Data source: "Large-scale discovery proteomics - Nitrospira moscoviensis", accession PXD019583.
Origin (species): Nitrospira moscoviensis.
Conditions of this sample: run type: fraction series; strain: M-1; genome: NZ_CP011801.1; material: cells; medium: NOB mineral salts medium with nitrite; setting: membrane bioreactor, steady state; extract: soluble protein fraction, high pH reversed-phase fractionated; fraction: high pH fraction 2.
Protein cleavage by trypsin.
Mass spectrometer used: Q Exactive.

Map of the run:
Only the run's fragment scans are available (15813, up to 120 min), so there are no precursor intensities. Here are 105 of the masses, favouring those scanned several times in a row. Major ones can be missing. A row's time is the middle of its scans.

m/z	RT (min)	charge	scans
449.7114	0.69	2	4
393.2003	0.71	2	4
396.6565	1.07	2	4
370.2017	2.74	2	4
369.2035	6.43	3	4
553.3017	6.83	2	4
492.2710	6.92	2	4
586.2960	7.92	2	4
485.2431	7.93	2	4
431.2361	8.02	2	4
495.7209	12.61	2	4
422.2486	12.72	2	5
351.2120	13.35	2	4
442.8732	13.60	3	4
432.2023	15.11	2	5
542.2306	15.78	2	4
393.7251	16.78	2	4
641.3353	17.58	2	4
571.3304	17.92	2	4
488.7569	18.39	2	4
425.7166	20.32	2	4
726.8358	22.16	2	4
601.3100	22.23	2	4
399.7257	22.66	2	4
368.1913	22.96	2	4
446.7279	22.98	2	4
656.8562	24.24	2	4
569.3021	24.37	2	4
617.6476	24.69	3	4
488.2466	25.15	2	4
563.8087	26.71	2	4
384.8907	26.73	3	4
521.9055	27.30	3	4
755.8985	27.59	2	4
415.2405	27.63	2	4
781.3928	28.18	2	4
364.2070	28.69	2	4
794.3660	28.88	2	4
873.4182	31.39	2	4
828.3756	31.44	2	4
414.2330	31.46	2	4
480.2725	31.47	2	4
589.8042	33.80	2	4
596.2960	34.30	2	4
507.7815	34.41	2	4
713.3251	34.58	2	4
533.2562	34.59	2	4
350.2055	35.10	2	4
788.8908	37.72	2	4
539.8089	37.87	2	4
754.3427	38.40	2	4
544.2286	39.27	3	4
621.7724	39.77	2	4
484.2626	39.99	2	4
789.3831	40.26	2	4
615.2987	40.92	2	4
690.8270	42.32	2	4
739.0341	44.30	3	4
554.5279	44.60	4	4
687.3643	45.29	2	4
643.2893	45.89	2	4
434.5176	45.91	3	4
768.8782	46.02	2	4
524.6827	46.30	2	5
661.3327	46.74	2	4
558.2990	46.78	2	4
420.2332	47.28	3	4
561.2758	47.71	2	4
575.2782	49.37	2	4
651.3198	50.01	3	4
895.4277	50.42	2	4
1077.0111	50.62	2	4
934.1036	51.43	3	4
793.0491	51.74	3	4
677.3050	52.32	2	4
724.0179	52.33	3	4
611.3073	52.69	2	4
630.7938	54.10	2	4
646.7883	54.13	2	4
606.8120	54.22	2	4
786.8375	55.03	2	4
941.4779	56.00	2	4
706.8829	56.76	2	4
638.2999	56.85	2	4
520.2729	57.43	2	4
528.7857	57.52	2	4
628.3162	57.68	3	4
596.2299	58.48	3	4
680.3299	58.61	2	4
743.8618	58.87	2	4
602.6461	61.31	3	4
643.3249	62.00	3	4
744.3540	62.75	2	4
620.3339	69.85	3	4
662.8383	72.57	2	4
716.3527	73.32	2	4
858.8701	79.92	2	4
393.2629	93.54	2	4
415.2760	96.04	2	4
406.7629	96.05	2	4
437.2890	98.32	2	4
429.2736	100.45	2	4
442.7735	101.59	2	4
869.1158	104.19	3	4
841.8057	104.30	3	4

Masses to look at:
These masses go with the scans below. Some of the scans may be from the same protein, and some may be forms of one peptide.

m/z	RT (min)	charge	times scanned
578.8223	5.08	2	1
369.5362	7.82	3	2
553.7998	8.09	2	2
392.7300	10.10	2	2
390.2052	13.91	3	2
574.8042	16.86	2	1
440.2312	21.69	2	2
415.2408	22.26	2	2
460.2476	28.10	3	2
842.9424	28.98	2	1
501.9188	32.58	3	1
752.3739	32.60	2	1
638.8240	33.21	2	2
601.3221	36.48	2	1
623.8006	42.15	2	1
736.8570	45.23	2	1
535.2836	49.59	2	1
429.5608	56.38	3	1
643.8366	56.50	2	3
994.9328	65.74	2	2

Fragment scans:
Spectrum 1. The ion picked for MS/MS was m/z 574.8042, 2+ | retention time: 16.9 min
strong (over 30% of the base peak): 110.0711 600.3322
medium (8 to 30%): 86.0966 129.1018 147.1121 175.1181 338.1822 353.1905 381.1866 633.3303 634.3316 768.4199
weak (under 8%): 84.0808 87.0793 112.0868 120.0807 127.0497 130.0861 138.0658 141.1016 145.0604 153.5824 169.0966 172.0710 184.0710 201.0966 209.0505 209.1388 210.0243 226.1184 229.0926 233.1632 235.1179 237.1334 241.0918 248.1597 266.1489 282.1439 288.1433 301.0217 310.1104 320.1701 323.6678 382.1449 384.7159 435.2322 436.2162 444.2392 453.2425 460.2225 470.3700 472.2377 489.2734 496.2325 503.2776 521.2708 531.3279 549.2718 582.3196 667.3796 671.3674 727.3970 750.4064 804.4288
Marked peaks: [(84.0808, "imm. K-17"), (110.0711, "imm. H"), (129.1018, "y1-18"), (130.0861, "y1-17"), (141.1016, "int PA-28"), (145.0604, "b1"), (147.1121, "y1"), (169.0966, "int PA"), (209.1388, "int VH-28"), (226.1184, "b2-18"), (235.1179, "int HP"), (237.1334, "int VH"), (248.1597, "y2"), (266.1489, "int PAP"), (323.6678, "b6^2+"), (353.1905, "a3"), (381.1866, "b3"), (384.7159, "y8^2+"), (444.2392, "y9-18^2+"), (453.2425, "y9^2+"), (460.2225, "b4-18"), (503.2776, "y5"), (521.2708, "int PAPPAS"), (549.2718, "b5"), (582.3196, "y6-18"), (600.3322, "y6"), (671.3674, "y7"), (750.4064, "y8-18"), (768.4199, "y8")]
Rank 1: [Carbamyl]-TVHPAPPASTK
Match confidence: fairly confident
Runners-up: none found
From: Putative monohem cytochrome c (NITMOv2_3641, A0A0K2GGE8)

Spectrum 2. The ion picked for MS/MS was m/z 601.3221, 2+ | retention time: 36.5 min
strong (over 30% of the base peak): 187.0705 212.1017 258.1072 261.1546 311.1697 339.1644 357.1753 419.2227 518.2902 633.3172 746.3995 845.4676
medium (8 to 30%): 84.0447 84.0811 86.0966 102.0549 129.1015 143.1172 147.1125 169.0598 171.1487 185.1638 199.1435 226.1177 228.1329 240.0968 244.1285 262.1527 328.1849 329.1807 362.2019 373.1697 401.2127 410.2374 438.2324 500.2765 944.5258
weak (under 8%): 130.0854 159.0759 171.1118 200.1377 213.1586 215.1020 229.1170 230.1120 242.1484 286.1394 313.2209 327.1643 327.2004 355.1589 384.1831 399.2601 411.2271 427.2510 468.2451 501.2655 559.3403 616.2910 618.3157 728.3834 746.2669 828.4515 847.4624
Marked peaks: [(84.0447, "imm. E-18"), (84.0811, "imm. K-17"), (86.0966, "imm. L/I"), (102.0549, "a1"), (129.1015, "y1-18"), (130.0854, "y1-17"), (143.1172, "int AV-28"), (147.1125, "y1"), (159.0759, "a2"), (169.0598, "b2-18"), (171.1118, "int AV"), (171.1487, "int VV-28"), (185.1638, "int VI-28"), (187.0705, "b2"), (199.1435, "int VV"), (213.1586, "int VI"), (215.1020, "int DV"), (228.1329, "int GAV"), (229.1170, "int ID"), (230.1120, "a3"), (240.0968, "b3-18"), (244.1285, "y2-17"), (258.1072, "b3"), (261.1546, "y2"), (327.2004, "int GAVV"), (328.1849, "int VID"), (329.1807, "a4"), (339.1644, "b4-18"), (357.1753, "b4"), (362.2019, "y3"), (373.1697, "int DVGT"), (401.2127, "y4-18"), (419.2227, "y4"), (427.2510, "int VVID"), (438.2324, "b5-18"), (500.2765, "y5-18"), (501.2655, "y5-17"), (518.2902, "y5"), (616.2910, "y6-17"), (633.3172, "y6"), (728.3834, "y7-18"), (746.3995, "y7"), (845.4676, "y8")]
Rank 1: EGAVVIDVGTNK
Match confidence: confident
Runners-up: none found
From: Bifunctional protein FolD (folD, A0A0K2G8C4)

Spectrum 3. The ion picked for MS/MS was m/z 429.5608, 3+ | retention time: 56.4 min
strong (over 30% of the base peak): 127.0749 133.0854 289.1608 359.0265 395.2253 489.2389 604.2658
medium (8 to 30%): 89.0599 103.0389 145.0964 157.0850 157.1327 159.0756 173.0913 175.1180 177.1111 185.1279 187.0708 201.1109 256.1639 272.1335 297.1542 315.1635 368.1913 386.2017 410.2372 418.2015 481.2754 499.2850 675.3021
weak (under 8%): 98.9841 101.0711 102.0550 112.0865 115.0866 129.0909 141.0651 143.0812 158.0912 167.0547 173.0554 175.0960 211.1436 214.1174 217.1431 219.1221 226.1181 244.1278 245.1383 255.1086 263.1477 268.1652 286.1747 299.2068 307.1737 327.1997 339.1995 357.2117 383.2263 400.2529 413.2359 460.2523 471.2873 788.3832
Marked peaks: [(102.0550, "imm. E"), (112.0865, "imm. R-17"), (145.0964, "a2"), (158.0912, "y1-17"), (173.0913, "b2"), (175.1180, "y1"), (214.1174, "int AAA"), (256.1639, "int AIA"), (268.1652, "b3-18"), (272.1335, "y2-17"), (286.1747, "b3"), (289.1608, "y2"), (327.1997, "int AIAA"), (339.1995, "b4-18"), (357.2117, "b4"), (410.2372, "b5-18"), (418.2015, "y3"), (471.2873, "a6"), (481.2754, "b6-18"), (489.2389, "y4"), (499.2850, "b6"), (604.2658, "y5"), (675.3021, "y6"), (788.3832, "y7")]
Rank 1: TAIAAALADAENR
Match confidence: confident
Runners-up: none found
From: OmpA-like domain-containing protein (NITMOv2_2507, A0A0K2GD97)

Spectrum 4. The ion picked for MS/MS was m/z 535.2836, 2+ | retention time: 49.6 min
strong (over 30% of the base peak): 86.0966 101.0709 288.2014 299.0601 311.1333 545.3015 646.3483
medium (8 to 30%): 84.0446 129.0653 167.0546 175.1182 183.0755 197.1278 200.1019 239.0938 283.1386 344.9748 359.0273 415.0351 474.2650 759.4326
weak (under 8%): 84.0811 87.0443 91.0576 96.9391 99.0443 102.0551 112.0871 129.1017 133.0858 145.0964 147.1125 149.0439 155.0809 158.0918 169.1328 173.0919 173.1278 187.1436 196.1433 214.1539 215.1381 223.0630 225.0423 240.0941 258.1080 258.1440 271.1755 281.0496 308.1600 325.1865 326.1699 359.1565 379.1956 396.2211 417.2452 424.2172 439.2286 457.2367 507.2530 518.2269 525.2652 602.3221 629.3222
Marked peaks: [(84.0446, "a1"), (86.0966, "imm. L/I"), (101.0709, "imm. Q"), (102.0551, "imm. E"), (112.0871, "imm. R-17"), (129.0653, "int AG"), (145.0964, "int TA-28"), (155.0809, "a2"), (158.0918, "y1-17"), (173.0919, "int TA"), (175.1182, "y1"), (183.0755, "b2"), (187.1436, "int IT-28"), (197.1278, "int IT-18"), (200.1019, "int AQ"), (215.1381, "int IT"), (258.1080, "int AGE"), (271.1755, "y2-17"), (283.1386, "a3"), (288.2014, "y2"), (311.1333, "b3"), (359.1565, "int TAGE"), (396.2211, "a4"), (417.2452, "y3"), (424.2172, "b4"), (457.2367, "y4-17"), (474.2650, "y4"), (507.2530, "b5-18"), (525.2652, "b5"), (545.3015, "y5"), (629.3222, "y6-17"), (646.3483, "y6"), (759.4326, "y7")]
Rank 1: [Gln->pyro-Glu]-QAQITAGELR
Match confidence: confident
Runners-up: none found
From: OmpA-like domain-containing protein (NITMOv2_2507, A0A0K2GD97)

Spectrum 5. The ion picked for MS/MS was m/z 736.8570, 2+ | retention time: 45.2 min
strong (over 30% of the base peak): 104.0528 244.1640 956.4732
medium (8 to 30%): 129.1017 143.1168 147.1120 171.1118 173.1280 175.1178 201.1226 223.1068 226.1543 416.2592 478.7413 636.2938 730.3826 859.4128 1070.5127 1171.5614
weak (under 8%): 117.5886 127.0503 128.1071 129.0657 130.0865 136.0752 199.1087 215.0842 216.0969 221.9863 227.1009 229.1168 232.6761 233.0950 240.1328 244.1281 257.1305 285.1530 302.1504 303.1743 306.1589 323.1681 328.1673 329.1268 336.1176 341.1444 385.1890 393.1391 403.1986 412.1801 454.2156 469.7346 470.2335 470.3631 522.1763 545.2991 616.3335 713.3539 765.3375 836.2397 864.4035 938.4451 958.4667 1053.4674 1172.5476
Marked peaks: [(104.0528, "imm. M"), (143.1168, "a2"), (171.1118, "b2"), (175.1178, "y1"), (215.0842, "int MT-18"), (216.0969, "int TN"), (227.1009, "int PE"), (233.0950, "int MT"), (302.1504, "b3"), (303.1743, "y2"), (341.1444, "int NPE"), (385.1890, "b4-18"), (403.1986, "b4"), (412.1801, "int PENA"), (416.2592, "y3"), (469.7346, "y8-18^2+"), (470.2335, "y8-17^2+"), (478.7413, "y8^2+"), (545.2991, "y4"), (616.3335, "y5"), (713.3539, "y6-17"), (730.3826, "y6"), (859.4128, "y7"), (956.4732, "y8"), (1070.5127, "y9"), (1171.5614, "y10")]
Rank 1: GLMTNPENAELQR
Match confidence: confident
Runners-up: none found
From: Putative Outer membrane efflux protein (NITMOv2_4293, A0A0K2GI97)

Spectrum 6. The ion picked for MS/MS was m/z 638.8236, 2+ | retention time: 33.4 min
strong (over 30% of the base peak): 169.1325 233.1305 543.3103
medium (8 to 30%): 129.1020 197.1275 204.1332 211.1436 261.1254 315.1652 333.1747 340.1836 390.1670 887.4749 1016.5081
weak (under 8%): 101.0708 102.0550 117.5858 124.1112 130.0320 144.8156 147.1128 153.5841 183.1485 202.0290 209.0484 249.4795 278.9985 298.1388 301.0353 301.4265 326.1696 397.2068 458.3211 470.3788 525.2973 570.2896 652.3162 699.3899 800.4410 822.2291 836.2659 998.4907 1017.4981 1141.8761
Marked peaks: [(102.0550, "imm. E"), (129.1020, "y1-18"), (147.1128, "y1"), (183.1485, "int PI-28"), (197.1275, "b2-64"), (204.1332, "y2"), (211.1436, "int PI"), (233.1305, "a2"), (261.1254, "b2"), (315.1652, "y3-18"), (326.1696, "b3-64"), (333.1747, "y3"), (340.1836, "int PIE"), (390.1670, "b3"), (397.2068, "int PIEG"), (525.2973, "y5-18"), (543.3103, "y5"), (699.3899, "y7"), (800.4410, "y8"), (887.4749, "y9"), (1016.5081, "y10")]
Rank 1: M[Oxidation]IESTGVPIEGK
Match confidence: confident
Runners-up: none found
From: Bifunctional protein FolD (folD, A0A0K2G8C4)

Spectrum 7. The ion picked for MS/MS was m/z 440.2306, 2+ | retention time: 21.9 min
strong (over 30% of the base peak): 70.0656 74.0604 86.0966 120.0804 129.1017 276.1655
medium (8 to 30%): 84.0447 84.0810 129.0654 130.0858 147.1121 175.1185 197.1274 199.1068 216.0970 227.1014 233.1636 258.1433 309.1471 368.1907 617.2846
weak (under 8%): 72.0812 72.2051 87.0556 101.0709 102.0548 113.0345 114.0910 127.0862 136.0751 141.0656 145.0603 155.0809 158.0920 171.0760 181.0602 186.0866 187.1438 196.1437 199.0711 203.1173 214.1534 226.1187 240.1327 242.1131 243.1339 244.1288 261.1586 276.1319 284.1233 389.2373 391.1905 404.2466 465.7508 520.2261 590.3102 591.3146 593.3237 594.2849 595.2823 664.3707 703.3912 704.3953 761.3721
Marked peaks: [(74.0604, "a1"), (84.0447, "imm. E-18"), (84.0810, "imm. K-17"), (86.0966, "imm. L/I"), (87.0556, "imm. N"), (102.0548, "imm. E"), (120.0804, "imm. F"), (129.1017, "y1-18"), (130.0858, "y1-17"), (147.1121, "y1"), (199.0711, "b2-17"), (216.0970, "b2"), (258.1433, "y2-18"), (276.1319, "int AGF"), (389.2373, "y3"), (593.3237, "y5"), (761.3721, "y7-17")]
Rank 1: TNAGFLEK
Match confidence: confident
Runners-up: none found
From: Csm6 6H domain-containing protein (NITMOv2_4618, A0A0K2GJ71)

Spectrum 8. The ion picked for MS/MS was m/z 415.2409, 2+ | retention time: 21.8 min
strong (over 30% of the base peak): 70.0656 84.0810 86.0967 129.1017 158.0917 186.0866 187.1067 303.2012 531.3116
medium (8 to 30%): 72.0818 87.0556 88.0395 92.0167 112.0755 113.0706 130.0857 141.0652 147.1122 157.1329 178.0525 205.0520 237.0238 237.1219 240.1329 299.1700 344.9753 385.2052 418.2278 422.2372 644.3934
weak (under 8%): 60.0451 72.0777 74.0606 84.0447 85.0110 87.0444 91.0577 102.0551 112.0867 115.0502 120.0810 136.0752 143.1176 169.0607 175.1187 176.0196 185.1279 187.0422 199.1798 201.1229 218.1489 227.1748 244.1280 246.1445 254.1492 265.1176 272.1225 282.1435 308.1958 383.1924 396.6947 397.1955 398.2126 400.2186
Marked peaks: no assignments
Rank 1: unidentified

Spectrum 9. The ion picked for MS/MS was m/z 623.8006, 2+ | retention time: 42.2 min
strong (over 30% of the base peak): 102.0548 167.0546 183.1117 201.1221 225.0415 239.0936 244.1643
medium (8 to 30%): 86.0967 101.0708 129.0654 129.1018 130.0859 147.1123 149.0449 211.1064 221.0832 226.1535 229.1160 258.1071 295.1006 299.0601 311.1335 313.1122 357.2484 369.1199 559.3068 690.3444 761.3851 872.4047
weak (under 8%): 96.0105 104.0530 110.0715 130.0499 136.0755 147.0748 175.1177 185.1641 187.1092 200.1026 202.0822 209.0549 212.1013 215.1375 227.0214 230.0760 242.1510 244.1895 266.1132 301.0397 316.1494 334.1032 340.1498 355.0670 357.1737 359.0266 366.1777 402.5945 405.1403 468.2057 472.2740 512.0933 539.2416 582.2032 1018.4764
Marked peaks: [(86.0967, "imm. L/I"), (101.0708, "imm. Q"), (102.0548, "a1"), (104.0530, "imm. M"), (129.1018, "y1-18"), (130.0859, "y1-17"), (147.1123, "y1"), (200.1026, "int QA"), (201.1221, "a2"), (211.1064, "b2-18"), (226.1535, "y2-18"), (229.1160, "b2"), (244.1643, "y2"), (258.1071, "int EQ"), (316.1494, "int SDL"), (334.1032, "int MSD"), (340.1498, "b3-18"), (357.1737, "int VEQ"), (357.2484, "y3"), (405.1403, "int AMSD"), (468.2057, "b4-18"), (472.2740, "y4"), (539.2416, "b5-18"), (559.3068, "y5"), (690.3444, "y6"), (761.3851, "y7"), (872.4047, "y8-17"), (1018.4764, "y9")]
Rank 1: EVEQAMSDLPK
Match confidence: confident
Runners-up: none found
From: General secretion pathway protein C (NITMOv2_2104, A0A0K2GC34)

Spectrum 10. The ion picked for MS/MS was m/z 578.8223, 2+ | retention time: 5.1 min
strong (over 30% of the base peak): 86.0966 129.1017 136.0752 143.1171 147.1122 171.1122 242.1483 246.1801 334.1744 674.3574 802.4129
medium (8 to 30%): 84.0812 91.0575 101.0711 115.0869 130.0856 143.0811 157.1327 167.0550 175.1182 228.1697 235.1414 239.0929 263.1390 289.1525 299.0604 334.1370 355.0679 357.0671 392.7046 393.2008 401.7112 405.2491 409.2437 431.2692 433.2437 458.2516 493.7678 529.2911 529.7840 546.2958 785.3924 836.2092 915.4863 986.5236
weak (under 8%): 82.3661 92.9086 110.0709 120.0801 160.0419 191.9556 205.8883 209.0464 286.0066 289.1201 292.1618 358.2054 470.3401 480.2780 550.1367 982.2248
Marked peaks: [(84.0812, "imm. K-17"), (86.0966, "imm. L/I"), (101.0711, "imm. Q"), (115.0869, "int AA-28"), (143.0811, "int AA"), (143.1171, "a2"), (171.1122, "b2"), (175.1182, "y1"), (242.1483, "b3"), (392.7046, "y6-18^2+"), (393.2008, "y6-17^2+"), (401.7112, "y6^2+"), (431.2692, "y3"), (458.2516, "y7^2+"), (493.7678, "y8^2+"), (529.2911, "y9^2+"), (546.2958, "y4"), (674.3574, "y5"), (785.3924, "y6-17"), (802.4129, "y6"), (915.4863, "y7"), (986.5236, "y8")]
Rank 1: VAALQQDKQR
Match confidence: confident
Runners-up: none found
From: OmpA-like domain-containing protein (NITMOv2_2507, A0A0K2GD97)

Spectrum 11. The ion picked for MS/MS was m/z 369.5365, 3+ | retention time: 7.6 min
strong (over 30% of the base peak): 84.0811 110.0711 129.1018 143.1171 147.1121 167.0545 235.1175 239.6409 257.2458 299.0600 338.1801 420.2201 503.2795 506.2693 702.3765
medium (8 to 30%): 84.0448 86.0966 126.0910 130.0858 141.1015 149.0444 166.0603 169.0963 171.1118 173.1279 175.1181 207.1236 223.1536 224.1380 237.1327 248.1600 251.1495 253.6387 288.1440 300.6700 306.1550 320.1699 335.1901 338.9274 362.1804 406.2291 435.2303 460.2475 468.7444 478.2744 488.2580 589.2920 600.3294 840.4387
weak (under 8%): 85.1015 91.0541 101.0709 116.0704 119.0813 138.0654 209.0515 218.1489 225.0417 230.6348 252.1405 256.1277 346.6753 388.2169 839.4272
Marked peaks: [(84.0448, "imm. E-18"), (84.0811, "imm. K-17"), (86.0966, "imm. L/I"), (101.0709, "imm. Q"), (110.0711, "imm. H"), (129.1018, "y1-18"), (130.0858, "y1-17"), (143.1171, "a2"), (147.1121, "y1"), (171.1118, "b2"), (218.1489, "y2"), (306.1550, "int APH"), (420.2201, "y7^2+"), (460.2475, "y4"), (468.7444, "y8^2+"), (589.2920, "y5"), (702.3765, "y6"), (839.4272, "y7")]
Rank 1: VAPHIEQNAK
Match confidence: confident
Runners-up: none found
From: SGNH hydrolase-type esterase domain-containing protein (NITMOv2_0347, A0A0K2G773)
Likely interfering peptide: TVHPAPPASTK [z=3] - y2 248.1600, y3 335.1901, b3 338.1801, y4 406.2291, b4 435.2303, y5 503.2795, b5 506.2693, y6 600.3294

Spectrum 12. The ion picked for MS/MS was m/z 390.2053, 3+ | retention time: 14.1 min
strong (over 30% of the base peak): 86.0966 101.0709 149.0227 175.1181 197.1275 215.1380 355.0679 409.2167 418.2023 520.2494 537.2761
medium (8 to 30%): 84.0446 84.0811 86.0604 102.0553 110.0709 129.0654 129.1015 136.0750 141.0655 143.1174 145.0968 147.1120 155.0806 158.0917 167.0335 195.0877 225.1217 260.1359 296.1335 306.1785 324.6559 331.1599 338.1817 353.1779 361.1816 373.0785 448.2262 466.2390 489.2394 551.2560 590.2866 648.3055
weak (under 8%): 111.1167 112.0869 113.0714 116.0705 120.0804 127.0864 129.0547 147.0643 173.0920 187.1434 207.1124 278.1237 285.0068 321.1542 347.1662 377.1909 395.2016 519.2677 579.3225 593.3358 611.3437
Marked peaks: [(84.0446, "imm. E-18"), (86.0966, "imm. L/I"), (102.0553, "imm. E"), (110.0709, "imm. H"), (112.0869, "imm. R-17"), (158.0917, "y1-17"), (175.1181, "y1"), (195.0877, "b2"), (278.1237, "b3-18"), (296.1335, "b3"), (338.1817, "int HTV"), (361.1816, "y3"), (377.1909, "b4-18"), (395.2016, "b4"), (409.2167, "int HTVA"), (418.2023, "y4"), (448.2262, "b5-18"), (466.2390, "b5"), (489.2394, "y5"), (579.3225, "b6"), (590.2866, "y6")]
Rank 1: GHTVAITAGGER
Match confidence: confident
Runners-up: none found
From: DUF3501 domain-containing protein (NITMOv2_4339, A0A0K2GIE2)

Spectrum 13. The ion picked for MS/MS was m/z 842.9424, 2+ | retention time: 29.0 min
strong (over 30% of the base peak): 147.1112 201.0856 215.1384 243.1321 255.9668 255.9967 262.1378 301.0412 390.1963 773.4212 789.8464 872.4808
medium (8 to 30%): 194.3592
Marked peaks: [(147.1112, "y1"), (201.0856, "int EA"), (215.1384, "a2"), (243.1321, "b2"), (262.1378, "y2"), (390.1963, "y3"), (773.4212, "y7"), (872.4808, "y8")]
Rank 1: LEAEQNKVAALQQDK
Match confidence: fairly confident
Runners-up: none found
From: OmpA-like domain-containing protein (NITMOv2_2507, A0A0K2GD97)

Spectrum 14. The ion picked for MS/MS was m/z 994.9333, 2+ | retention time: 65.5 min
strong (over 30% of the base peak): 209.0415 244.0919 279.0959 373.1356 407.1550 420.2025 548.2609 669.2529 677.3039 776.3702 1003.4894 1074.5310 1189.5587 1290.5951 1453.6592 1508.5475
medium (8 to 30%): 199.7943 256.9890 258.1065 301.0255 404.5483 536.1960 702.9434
Marked peaks: [(244.0919, "int DQ"), (258.1065, "int QE"), (279.0959, "b2"), (373.1356, "int DQE"), (407.1550, "b3"), (420.2025, "y4"), (536.1960, "b4"), (548.2609, "y5"), (677.3039, "y6"), (776.3702, "y7"), (1003.4894, "y9"), (1074.5310, "y10"), (1189.5587, "y11"), (1290.5951, "y12"), (1453.6592, "y13")]
Rank 1: YDQEYTN[Deamidated]ANIVEQGMGR
Match confidence: confident
Runners-up: none found
From: Putative monohem cytochrome c (NITMOv2_3641, A0A0K2GGE8)

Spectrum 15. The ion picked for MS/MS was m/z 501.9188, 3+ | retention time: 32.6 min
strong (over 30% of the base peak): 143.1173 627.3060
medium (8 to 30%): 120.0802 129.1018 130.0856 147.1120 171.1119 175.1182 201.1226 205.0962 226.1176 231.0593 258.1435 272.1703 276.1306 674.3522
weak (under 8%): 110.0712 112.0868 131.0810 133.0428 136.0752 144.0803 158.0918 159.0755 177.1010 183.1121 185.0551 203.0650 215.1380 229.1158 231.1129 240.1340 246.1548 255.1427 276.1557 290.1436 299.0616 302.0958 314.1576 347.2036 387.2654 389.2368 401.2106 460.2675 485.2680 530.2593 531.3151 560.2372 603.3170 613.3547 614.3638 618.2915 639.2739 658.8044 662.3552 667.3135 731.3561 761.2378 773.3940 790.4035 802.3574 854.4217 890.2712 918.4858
Marked peaks: [(129.1018, "y1-18"), (130.0856, "y1-17"), (143.1173, "a2"), (147.1120, "y1"), (171.1119, "b2"), (258.1435, "a3"), (276.1557, "y2"), (302.0958, "int DDA"), (389.2368, "y3"), (460.2675, "y4"), (531.3151, "y5"), (658.8044, "y12-17^2+"), (662.3552, "y6"), (667.3135, "y12^2+"), (773.3940, "y7-17"), (790.4035, "y7"), (918.4858, "y8")]
Rank 1: AVDDANKQMAALEK
Match confidence: confident
Runners-up: none found
From: OmpA-like domain-containing protein (NITMOv2_2507, A0A0K2GD97)

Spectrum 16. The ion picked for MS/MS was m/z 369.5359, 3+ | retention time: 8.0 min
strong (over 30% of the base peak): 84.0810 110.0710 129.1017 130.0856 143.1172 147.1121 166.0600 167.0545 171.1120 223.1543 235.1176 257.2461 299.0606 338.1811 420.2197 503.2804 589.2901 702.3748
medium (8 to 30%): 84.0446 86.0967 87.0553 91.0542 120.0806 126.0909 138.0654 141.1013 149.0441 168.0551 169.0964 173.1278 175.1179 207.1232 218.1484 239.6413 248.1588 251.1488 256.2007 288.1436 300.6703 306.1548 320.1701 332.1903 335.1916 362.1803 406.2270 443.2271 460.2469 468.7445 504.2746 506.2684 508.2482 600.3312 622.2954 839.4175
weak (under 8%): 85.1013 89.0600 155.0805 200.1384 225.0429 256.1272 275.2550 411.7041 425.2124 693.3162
The same precursor as scan 11 and at about the same time. The peaks in common include that scan's b2, y1, y2, y4, y5, y6, y7^2+ and y8^2+.
Marked peaks: [(84.0446, "imm. E-18"), (84.0810, "imm. K-17"), (86.0967, "imm. L/I"), (87.0553, "imm. N"), (110.0710, "imm. H"), (129.1017, "y1-18"), (130.0856, "y1-17"), (143.1172, "a2"), (147.1121, "y1"), (171.1120, "b2"), (200.1384, "y2-18"), (218.1484, "y2"), (306.1548, "int APH"), (332.1903, "y3"), (411.7041, "y7-17^2+"), (420.2197, "y7^2+"), (443.2271, "y4-17"), (460.2469, "y4"), (468.7445, "y8^2+"), (508.2482, "int HIEQ"), (589.2901, "y5"), (702.3748, "y6")]
Rank 1: VAPHIEQNAK
Match confidence: confident
Runners-up: none found
From: SGNH hydrolase-type esterase domain-containing protein (NITMOv2_0347, A0A0K2G773)

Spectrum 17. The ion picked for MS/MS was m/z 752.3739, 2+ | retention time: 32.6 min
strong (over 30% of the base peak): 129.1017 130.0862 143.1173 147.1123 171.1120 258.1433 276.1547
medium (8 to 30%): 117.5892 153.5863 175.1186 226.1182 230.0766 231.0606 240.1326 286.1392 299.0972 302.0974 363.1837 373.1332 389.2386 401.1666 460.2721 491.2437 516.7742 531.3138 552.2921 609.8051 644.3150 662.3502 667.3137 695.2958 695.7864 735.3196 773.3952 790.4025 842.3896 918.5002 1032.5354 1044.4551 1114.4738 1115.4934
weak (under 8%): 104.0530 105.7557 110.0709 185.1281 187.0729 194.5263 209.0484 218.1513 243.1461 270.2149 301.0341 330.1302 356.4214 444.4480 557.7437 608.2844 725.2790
Same neutral mass as scan 15, in a different charge state and at about the same time. Recurring here: that scan's y2, y3, y4, y5, y6, y7, y8 and y12^2+.
Marked peaks: [(104.0530, "imm. M"), (129.1017, "y1-18"), (130.0862, "y1-17"), (143.1173, "a2"), (147.1123, "y1"), (171.1120, "b2"), (185.1281, "int AL"), (231.0606, "int DD"), (258.1433, "a3"), (276.1547, "y2"), (286.1392, "b3"), (302.0974, "int DDA"), (389.2386, "y3"), (401.1666, "b4"), (460.2721, "y4"), (516.7742, "y9^2+"), (531.3138, "y5"), (552.2921, "y10^2+"), (609.8051, "y11^2+"), (662.3502, "y6"), (667.3137, "y12^2+"), (773.3952, "y7-17"), (790.4025, "y7"), (842.3896, "b8"), (918.5002, "y8"), (1032.5354, "y9"), (1044.4551, "b10"), (1115.4934, "b11")]
Rank 1: AVDDANKQMAALEK
Match confidence: confident
Runners-up: none found
From: OmpA-like domain-containing protein (NITMOv2_2507, A0A0K2GD97)

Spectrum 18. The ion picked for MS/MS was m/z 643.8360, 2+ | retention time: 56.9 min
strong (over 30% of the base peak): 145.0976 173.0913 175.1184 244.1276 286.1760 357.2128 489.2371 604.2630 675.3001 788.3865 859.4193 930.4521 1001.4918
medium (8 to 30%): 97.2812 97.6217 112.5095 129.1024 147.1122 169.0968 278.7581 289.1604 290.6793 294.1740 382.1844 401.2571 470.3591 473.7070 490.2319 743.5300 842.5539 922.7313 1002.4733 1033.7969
The same neutral mass as scan 3, in a different charge state. The peaks in common include scan 3's b3, b4, y1, y2, y4, y5, y6 and y7.
Marked peaks: [(145.0976, "a2"), (173.0913, "b2"), (175.1184, "y1"), (286.1760, "b3"), (289.1604, "y2"), (357.2128, "b4"), (489.2371, "y4"), (604.2630, "y5"), (675.3001, "y6"), (788.3865, "y7"), (859.4193, "y8"), (930.4521, "y9"), (1001.4918, "y10")]
Rank 1: TAIAAALADAENR
Match confidence: confident
Runners-up: none found
From: OmpA-like domain-containing protein (NITMOv2_2507, A0A0K2GD97)

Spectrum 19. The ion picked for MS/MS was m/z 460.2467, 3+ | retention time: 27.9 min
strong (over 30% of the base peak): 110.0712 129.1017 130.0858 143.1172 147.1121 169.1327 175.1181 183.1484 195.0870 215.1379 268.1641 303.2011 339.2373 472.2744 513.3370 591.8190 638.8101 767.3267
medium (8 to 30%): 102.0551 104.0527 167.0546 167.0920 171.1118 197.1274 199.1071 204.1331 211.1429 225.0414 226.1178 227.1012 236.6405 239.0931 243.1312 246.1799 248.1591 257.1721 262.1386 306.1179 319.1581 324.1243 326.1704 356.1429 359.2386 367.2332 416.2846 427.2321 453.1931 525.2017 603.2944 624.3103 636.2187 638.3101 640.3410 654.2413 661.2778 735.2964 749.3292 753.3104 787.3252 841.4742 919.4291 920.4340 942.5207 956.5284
Marked peaks: [(102.0551, "imm. E"), (110.0712, "imm. H"), (129.1017, "y1-18"), (130.0858, "y1-17"), (147.1121, "y1"), (215.1379, "a2"), (243.1312, "b2"), (246.1799, "y2"), (257.1721, "y5^2+"), (268.1641, "int PIG"), (303.2011, "y3"), (367.2332, "int VPIG"), (416.2846, "y4"), (513.3370, "y5"), (767.3267, "b7"), (841.4742, "y8"), (942.5207, "y9")]
Rank 1: IEGHTDNVPIGVK
Match confidence: confident
Runners-up: none found
From: OmpA-like domain-containing protein (NITMOv2_2507, A0A0K2GD97)

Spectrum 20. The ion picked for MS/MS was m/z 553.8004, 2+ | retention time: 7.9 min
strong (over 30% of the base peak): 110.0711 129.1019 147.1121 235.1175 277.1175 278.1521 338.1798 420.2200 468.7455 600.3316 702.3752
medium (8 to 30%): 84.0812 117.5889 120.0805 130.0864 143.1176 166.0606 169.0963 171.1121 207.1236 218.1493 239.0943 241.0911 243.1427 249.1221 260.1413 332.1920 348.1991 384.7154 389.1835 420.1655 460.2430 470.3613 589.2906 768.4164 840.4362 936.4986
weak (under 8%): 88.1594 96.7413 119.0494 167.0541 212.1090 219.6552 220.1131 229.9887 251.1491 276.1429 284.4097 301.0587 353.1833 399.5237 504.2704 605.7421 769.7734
The same neutral mass as scan 16, in a different charge state and at about the same time. The peaks in common include scan 16's b2, y1, y2, y3, y5, y6, y7^2+ and y8^2+.
Marked peaks: [(84.0812, "imm. K-17"), (110.0711, "imm. H"), (129.1019, "y1-18"), (130.0864, "y1-17"), (143.1176, "a2"), (147.1121, "y1"), (169.0963, "int AP"), (171.1121, "b2"), (207.1236, "int PH-28"), (218.1493, "y2"), (235.1175, "int PH"), (251.1491, "int HI"), (332.1920, "y3"), (348.1991, "int PHI"), (420.2200, "y7^2+"), (468.7455, "y8^2+"), (504.2704, "y9^2+"), (589.2906, "y5"), (702.3752, "y6")]
Rank 1: VAPHIEQNAK
Match confidence: confident
Runners-up: none found
From: SGNH hydrolase-type esterase domain-containing protein (NITMOv2_0347, A0A0K2G773)

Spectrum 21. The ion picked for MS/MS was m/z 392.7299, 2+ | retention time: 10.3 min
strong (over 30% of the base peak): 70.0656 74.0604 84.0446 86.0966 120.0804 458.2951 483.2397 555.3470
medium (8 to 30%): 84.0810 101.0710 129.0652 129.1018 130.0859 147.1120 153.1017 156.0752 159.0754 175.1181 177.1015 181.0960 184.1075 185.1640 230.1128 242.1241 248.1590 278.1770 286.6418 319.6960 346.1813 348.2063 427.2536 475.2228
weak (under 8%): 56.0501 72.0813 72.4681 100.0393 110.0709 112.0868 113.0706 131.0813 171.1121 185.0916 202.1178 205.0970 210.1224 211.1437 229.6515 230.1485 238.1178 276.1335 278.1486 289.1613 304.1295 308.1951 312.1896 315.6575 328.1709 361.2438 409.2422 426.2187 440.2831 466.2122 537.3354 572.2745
Marked peaks: [(70.0656, "imm. P"), (74.0604, "imm. T"), (84.0810, "imm. K-17"), (86.0966, "imm. L/I"), (101.0710, "a2"), (129.0652, "b2"), (129.1018, "y1-18"), (130.0859, "y1-17"), (147.1120, "y1"), (202.1178, "a3"), (229.6515, "y4^2+"), (230.1128, "b3"), (230.1485, "y2-18"), (248.1590, "y2"), (278.1770, "y5^2+"), (308.1951, "int PPL"), (312.1896, "int PLT"), (319.6960, "y6-18^2+"), (348.2063, "y7-18^2+"), (361.2438, "y3"), (409.2422, "int TPPL"), (440.2831, "y4-18"), (458.2951, "y4"), (537.3354, "y5-18"), (555.3470, "y5")]
Rank 1: AGTPPLTK
Match confidence: confident
Runners-up: none found
From: Uncharacterized protein (NITMOv2_1068, A0A0K2G9G8)

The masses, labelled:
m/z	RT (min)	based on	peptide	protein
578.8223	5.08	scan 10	VAALQQDKQR	OmpA-like domain-containing protein (A0A0K2GD97)
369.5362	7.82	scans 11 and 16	VAPHIEQNAK	SGNH hydrolase-type esterase domain-containing protein (A0A0K2G773)
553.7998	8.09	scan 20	VAPHIEQNAK	SGNH hydrolase-type esterase domain-containing protein (A0A0K2G773)
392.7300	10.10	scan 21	AGTPPLTK	Uncharacterized protein (A0A0K2G9G8)
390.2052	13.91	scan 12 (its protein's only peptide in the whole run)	GHTVAITAGGER	DUF3501 domain-containing protein (A0A0K2GIE2) (rests on one peptide)
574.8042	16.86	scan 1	[Carbamyl]-TVHPAPPASTK	Putative monohem cytochrome c (A0A0K2GGE8)
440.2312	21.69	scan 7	TNAGFLEK	Csm6 6H domain-containing protein (A0A0K2GJ71)
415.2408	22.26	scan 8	unlabelled	-
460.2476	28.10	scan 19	IEGHTDNVPIGVK	OmpA-like domain-containing protein (A0A0K2GD97)
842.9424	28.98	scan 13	LEAEQNKVAALQQDK	OmpA-like domain-containing protein (A0A0K2GD97)
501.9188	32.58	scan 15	AVDDANKQMAALEK	OmpA-like domain-containing protein (A0A0K2GD97)
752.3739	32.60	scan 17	AVDDANKQMAALEK	OmpA-like domain-containing protein (A0A0K2GD97)
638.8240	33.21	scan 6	M[Oxidation]IESTGVPIEGK	folD
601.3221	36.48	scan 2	EGAVVIDVGTNK	folD
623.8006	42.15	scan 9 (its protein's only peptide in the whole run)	EVEQAMSDLPK	General secretion pathway protein C (A0A0K2GC34) (rests on one peptide)
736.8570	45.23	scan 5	GLMTNPENAELQR	Putative Outer membrane efflux protein (A0A0K2GI97)
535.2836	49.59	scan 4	[Gln->pyro-Glu]-QAQITAGELR	OmpA-like domain-containing protein (A0A0K2GD97)
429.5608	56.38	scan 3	TAIAAALADAENR	OmpA-like domain-containing protein (A0A0K2GD97)
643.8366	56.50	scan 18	TAIAAALADAENR	OmpA-like domain-containing protein (A0A0K2GD97)
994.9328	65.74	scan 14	YDQEYTN[Deamidated]ANIVEQGMGR	Putative monohem cytochrome c (A0A0K2GGE8)

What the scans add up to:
- Scans 1 and 14: 2 peptides of Putative monohem cytochrome c (NITMOv2_3641, A0A0K2GGE8). These scans cover residues 173-183 and 206-222 of its 345 residues.
- Scans 2 and 6: 2 peptides of Bifunctional protein FolD (folD, A0A0K2G8C4). These scans cover residues 149-160 and 223-234 of its 286 residues.
- Scans 3, 4, 10, 13, 15, 17, 18 and 19: 6 peptides of OmpA-like domain-containing protein (NITMOv2_2507, A0A0K2GD97). These scans cover residues 112-121, 151-164, 167-179, 187-203 and 424-436 of its 513 residues.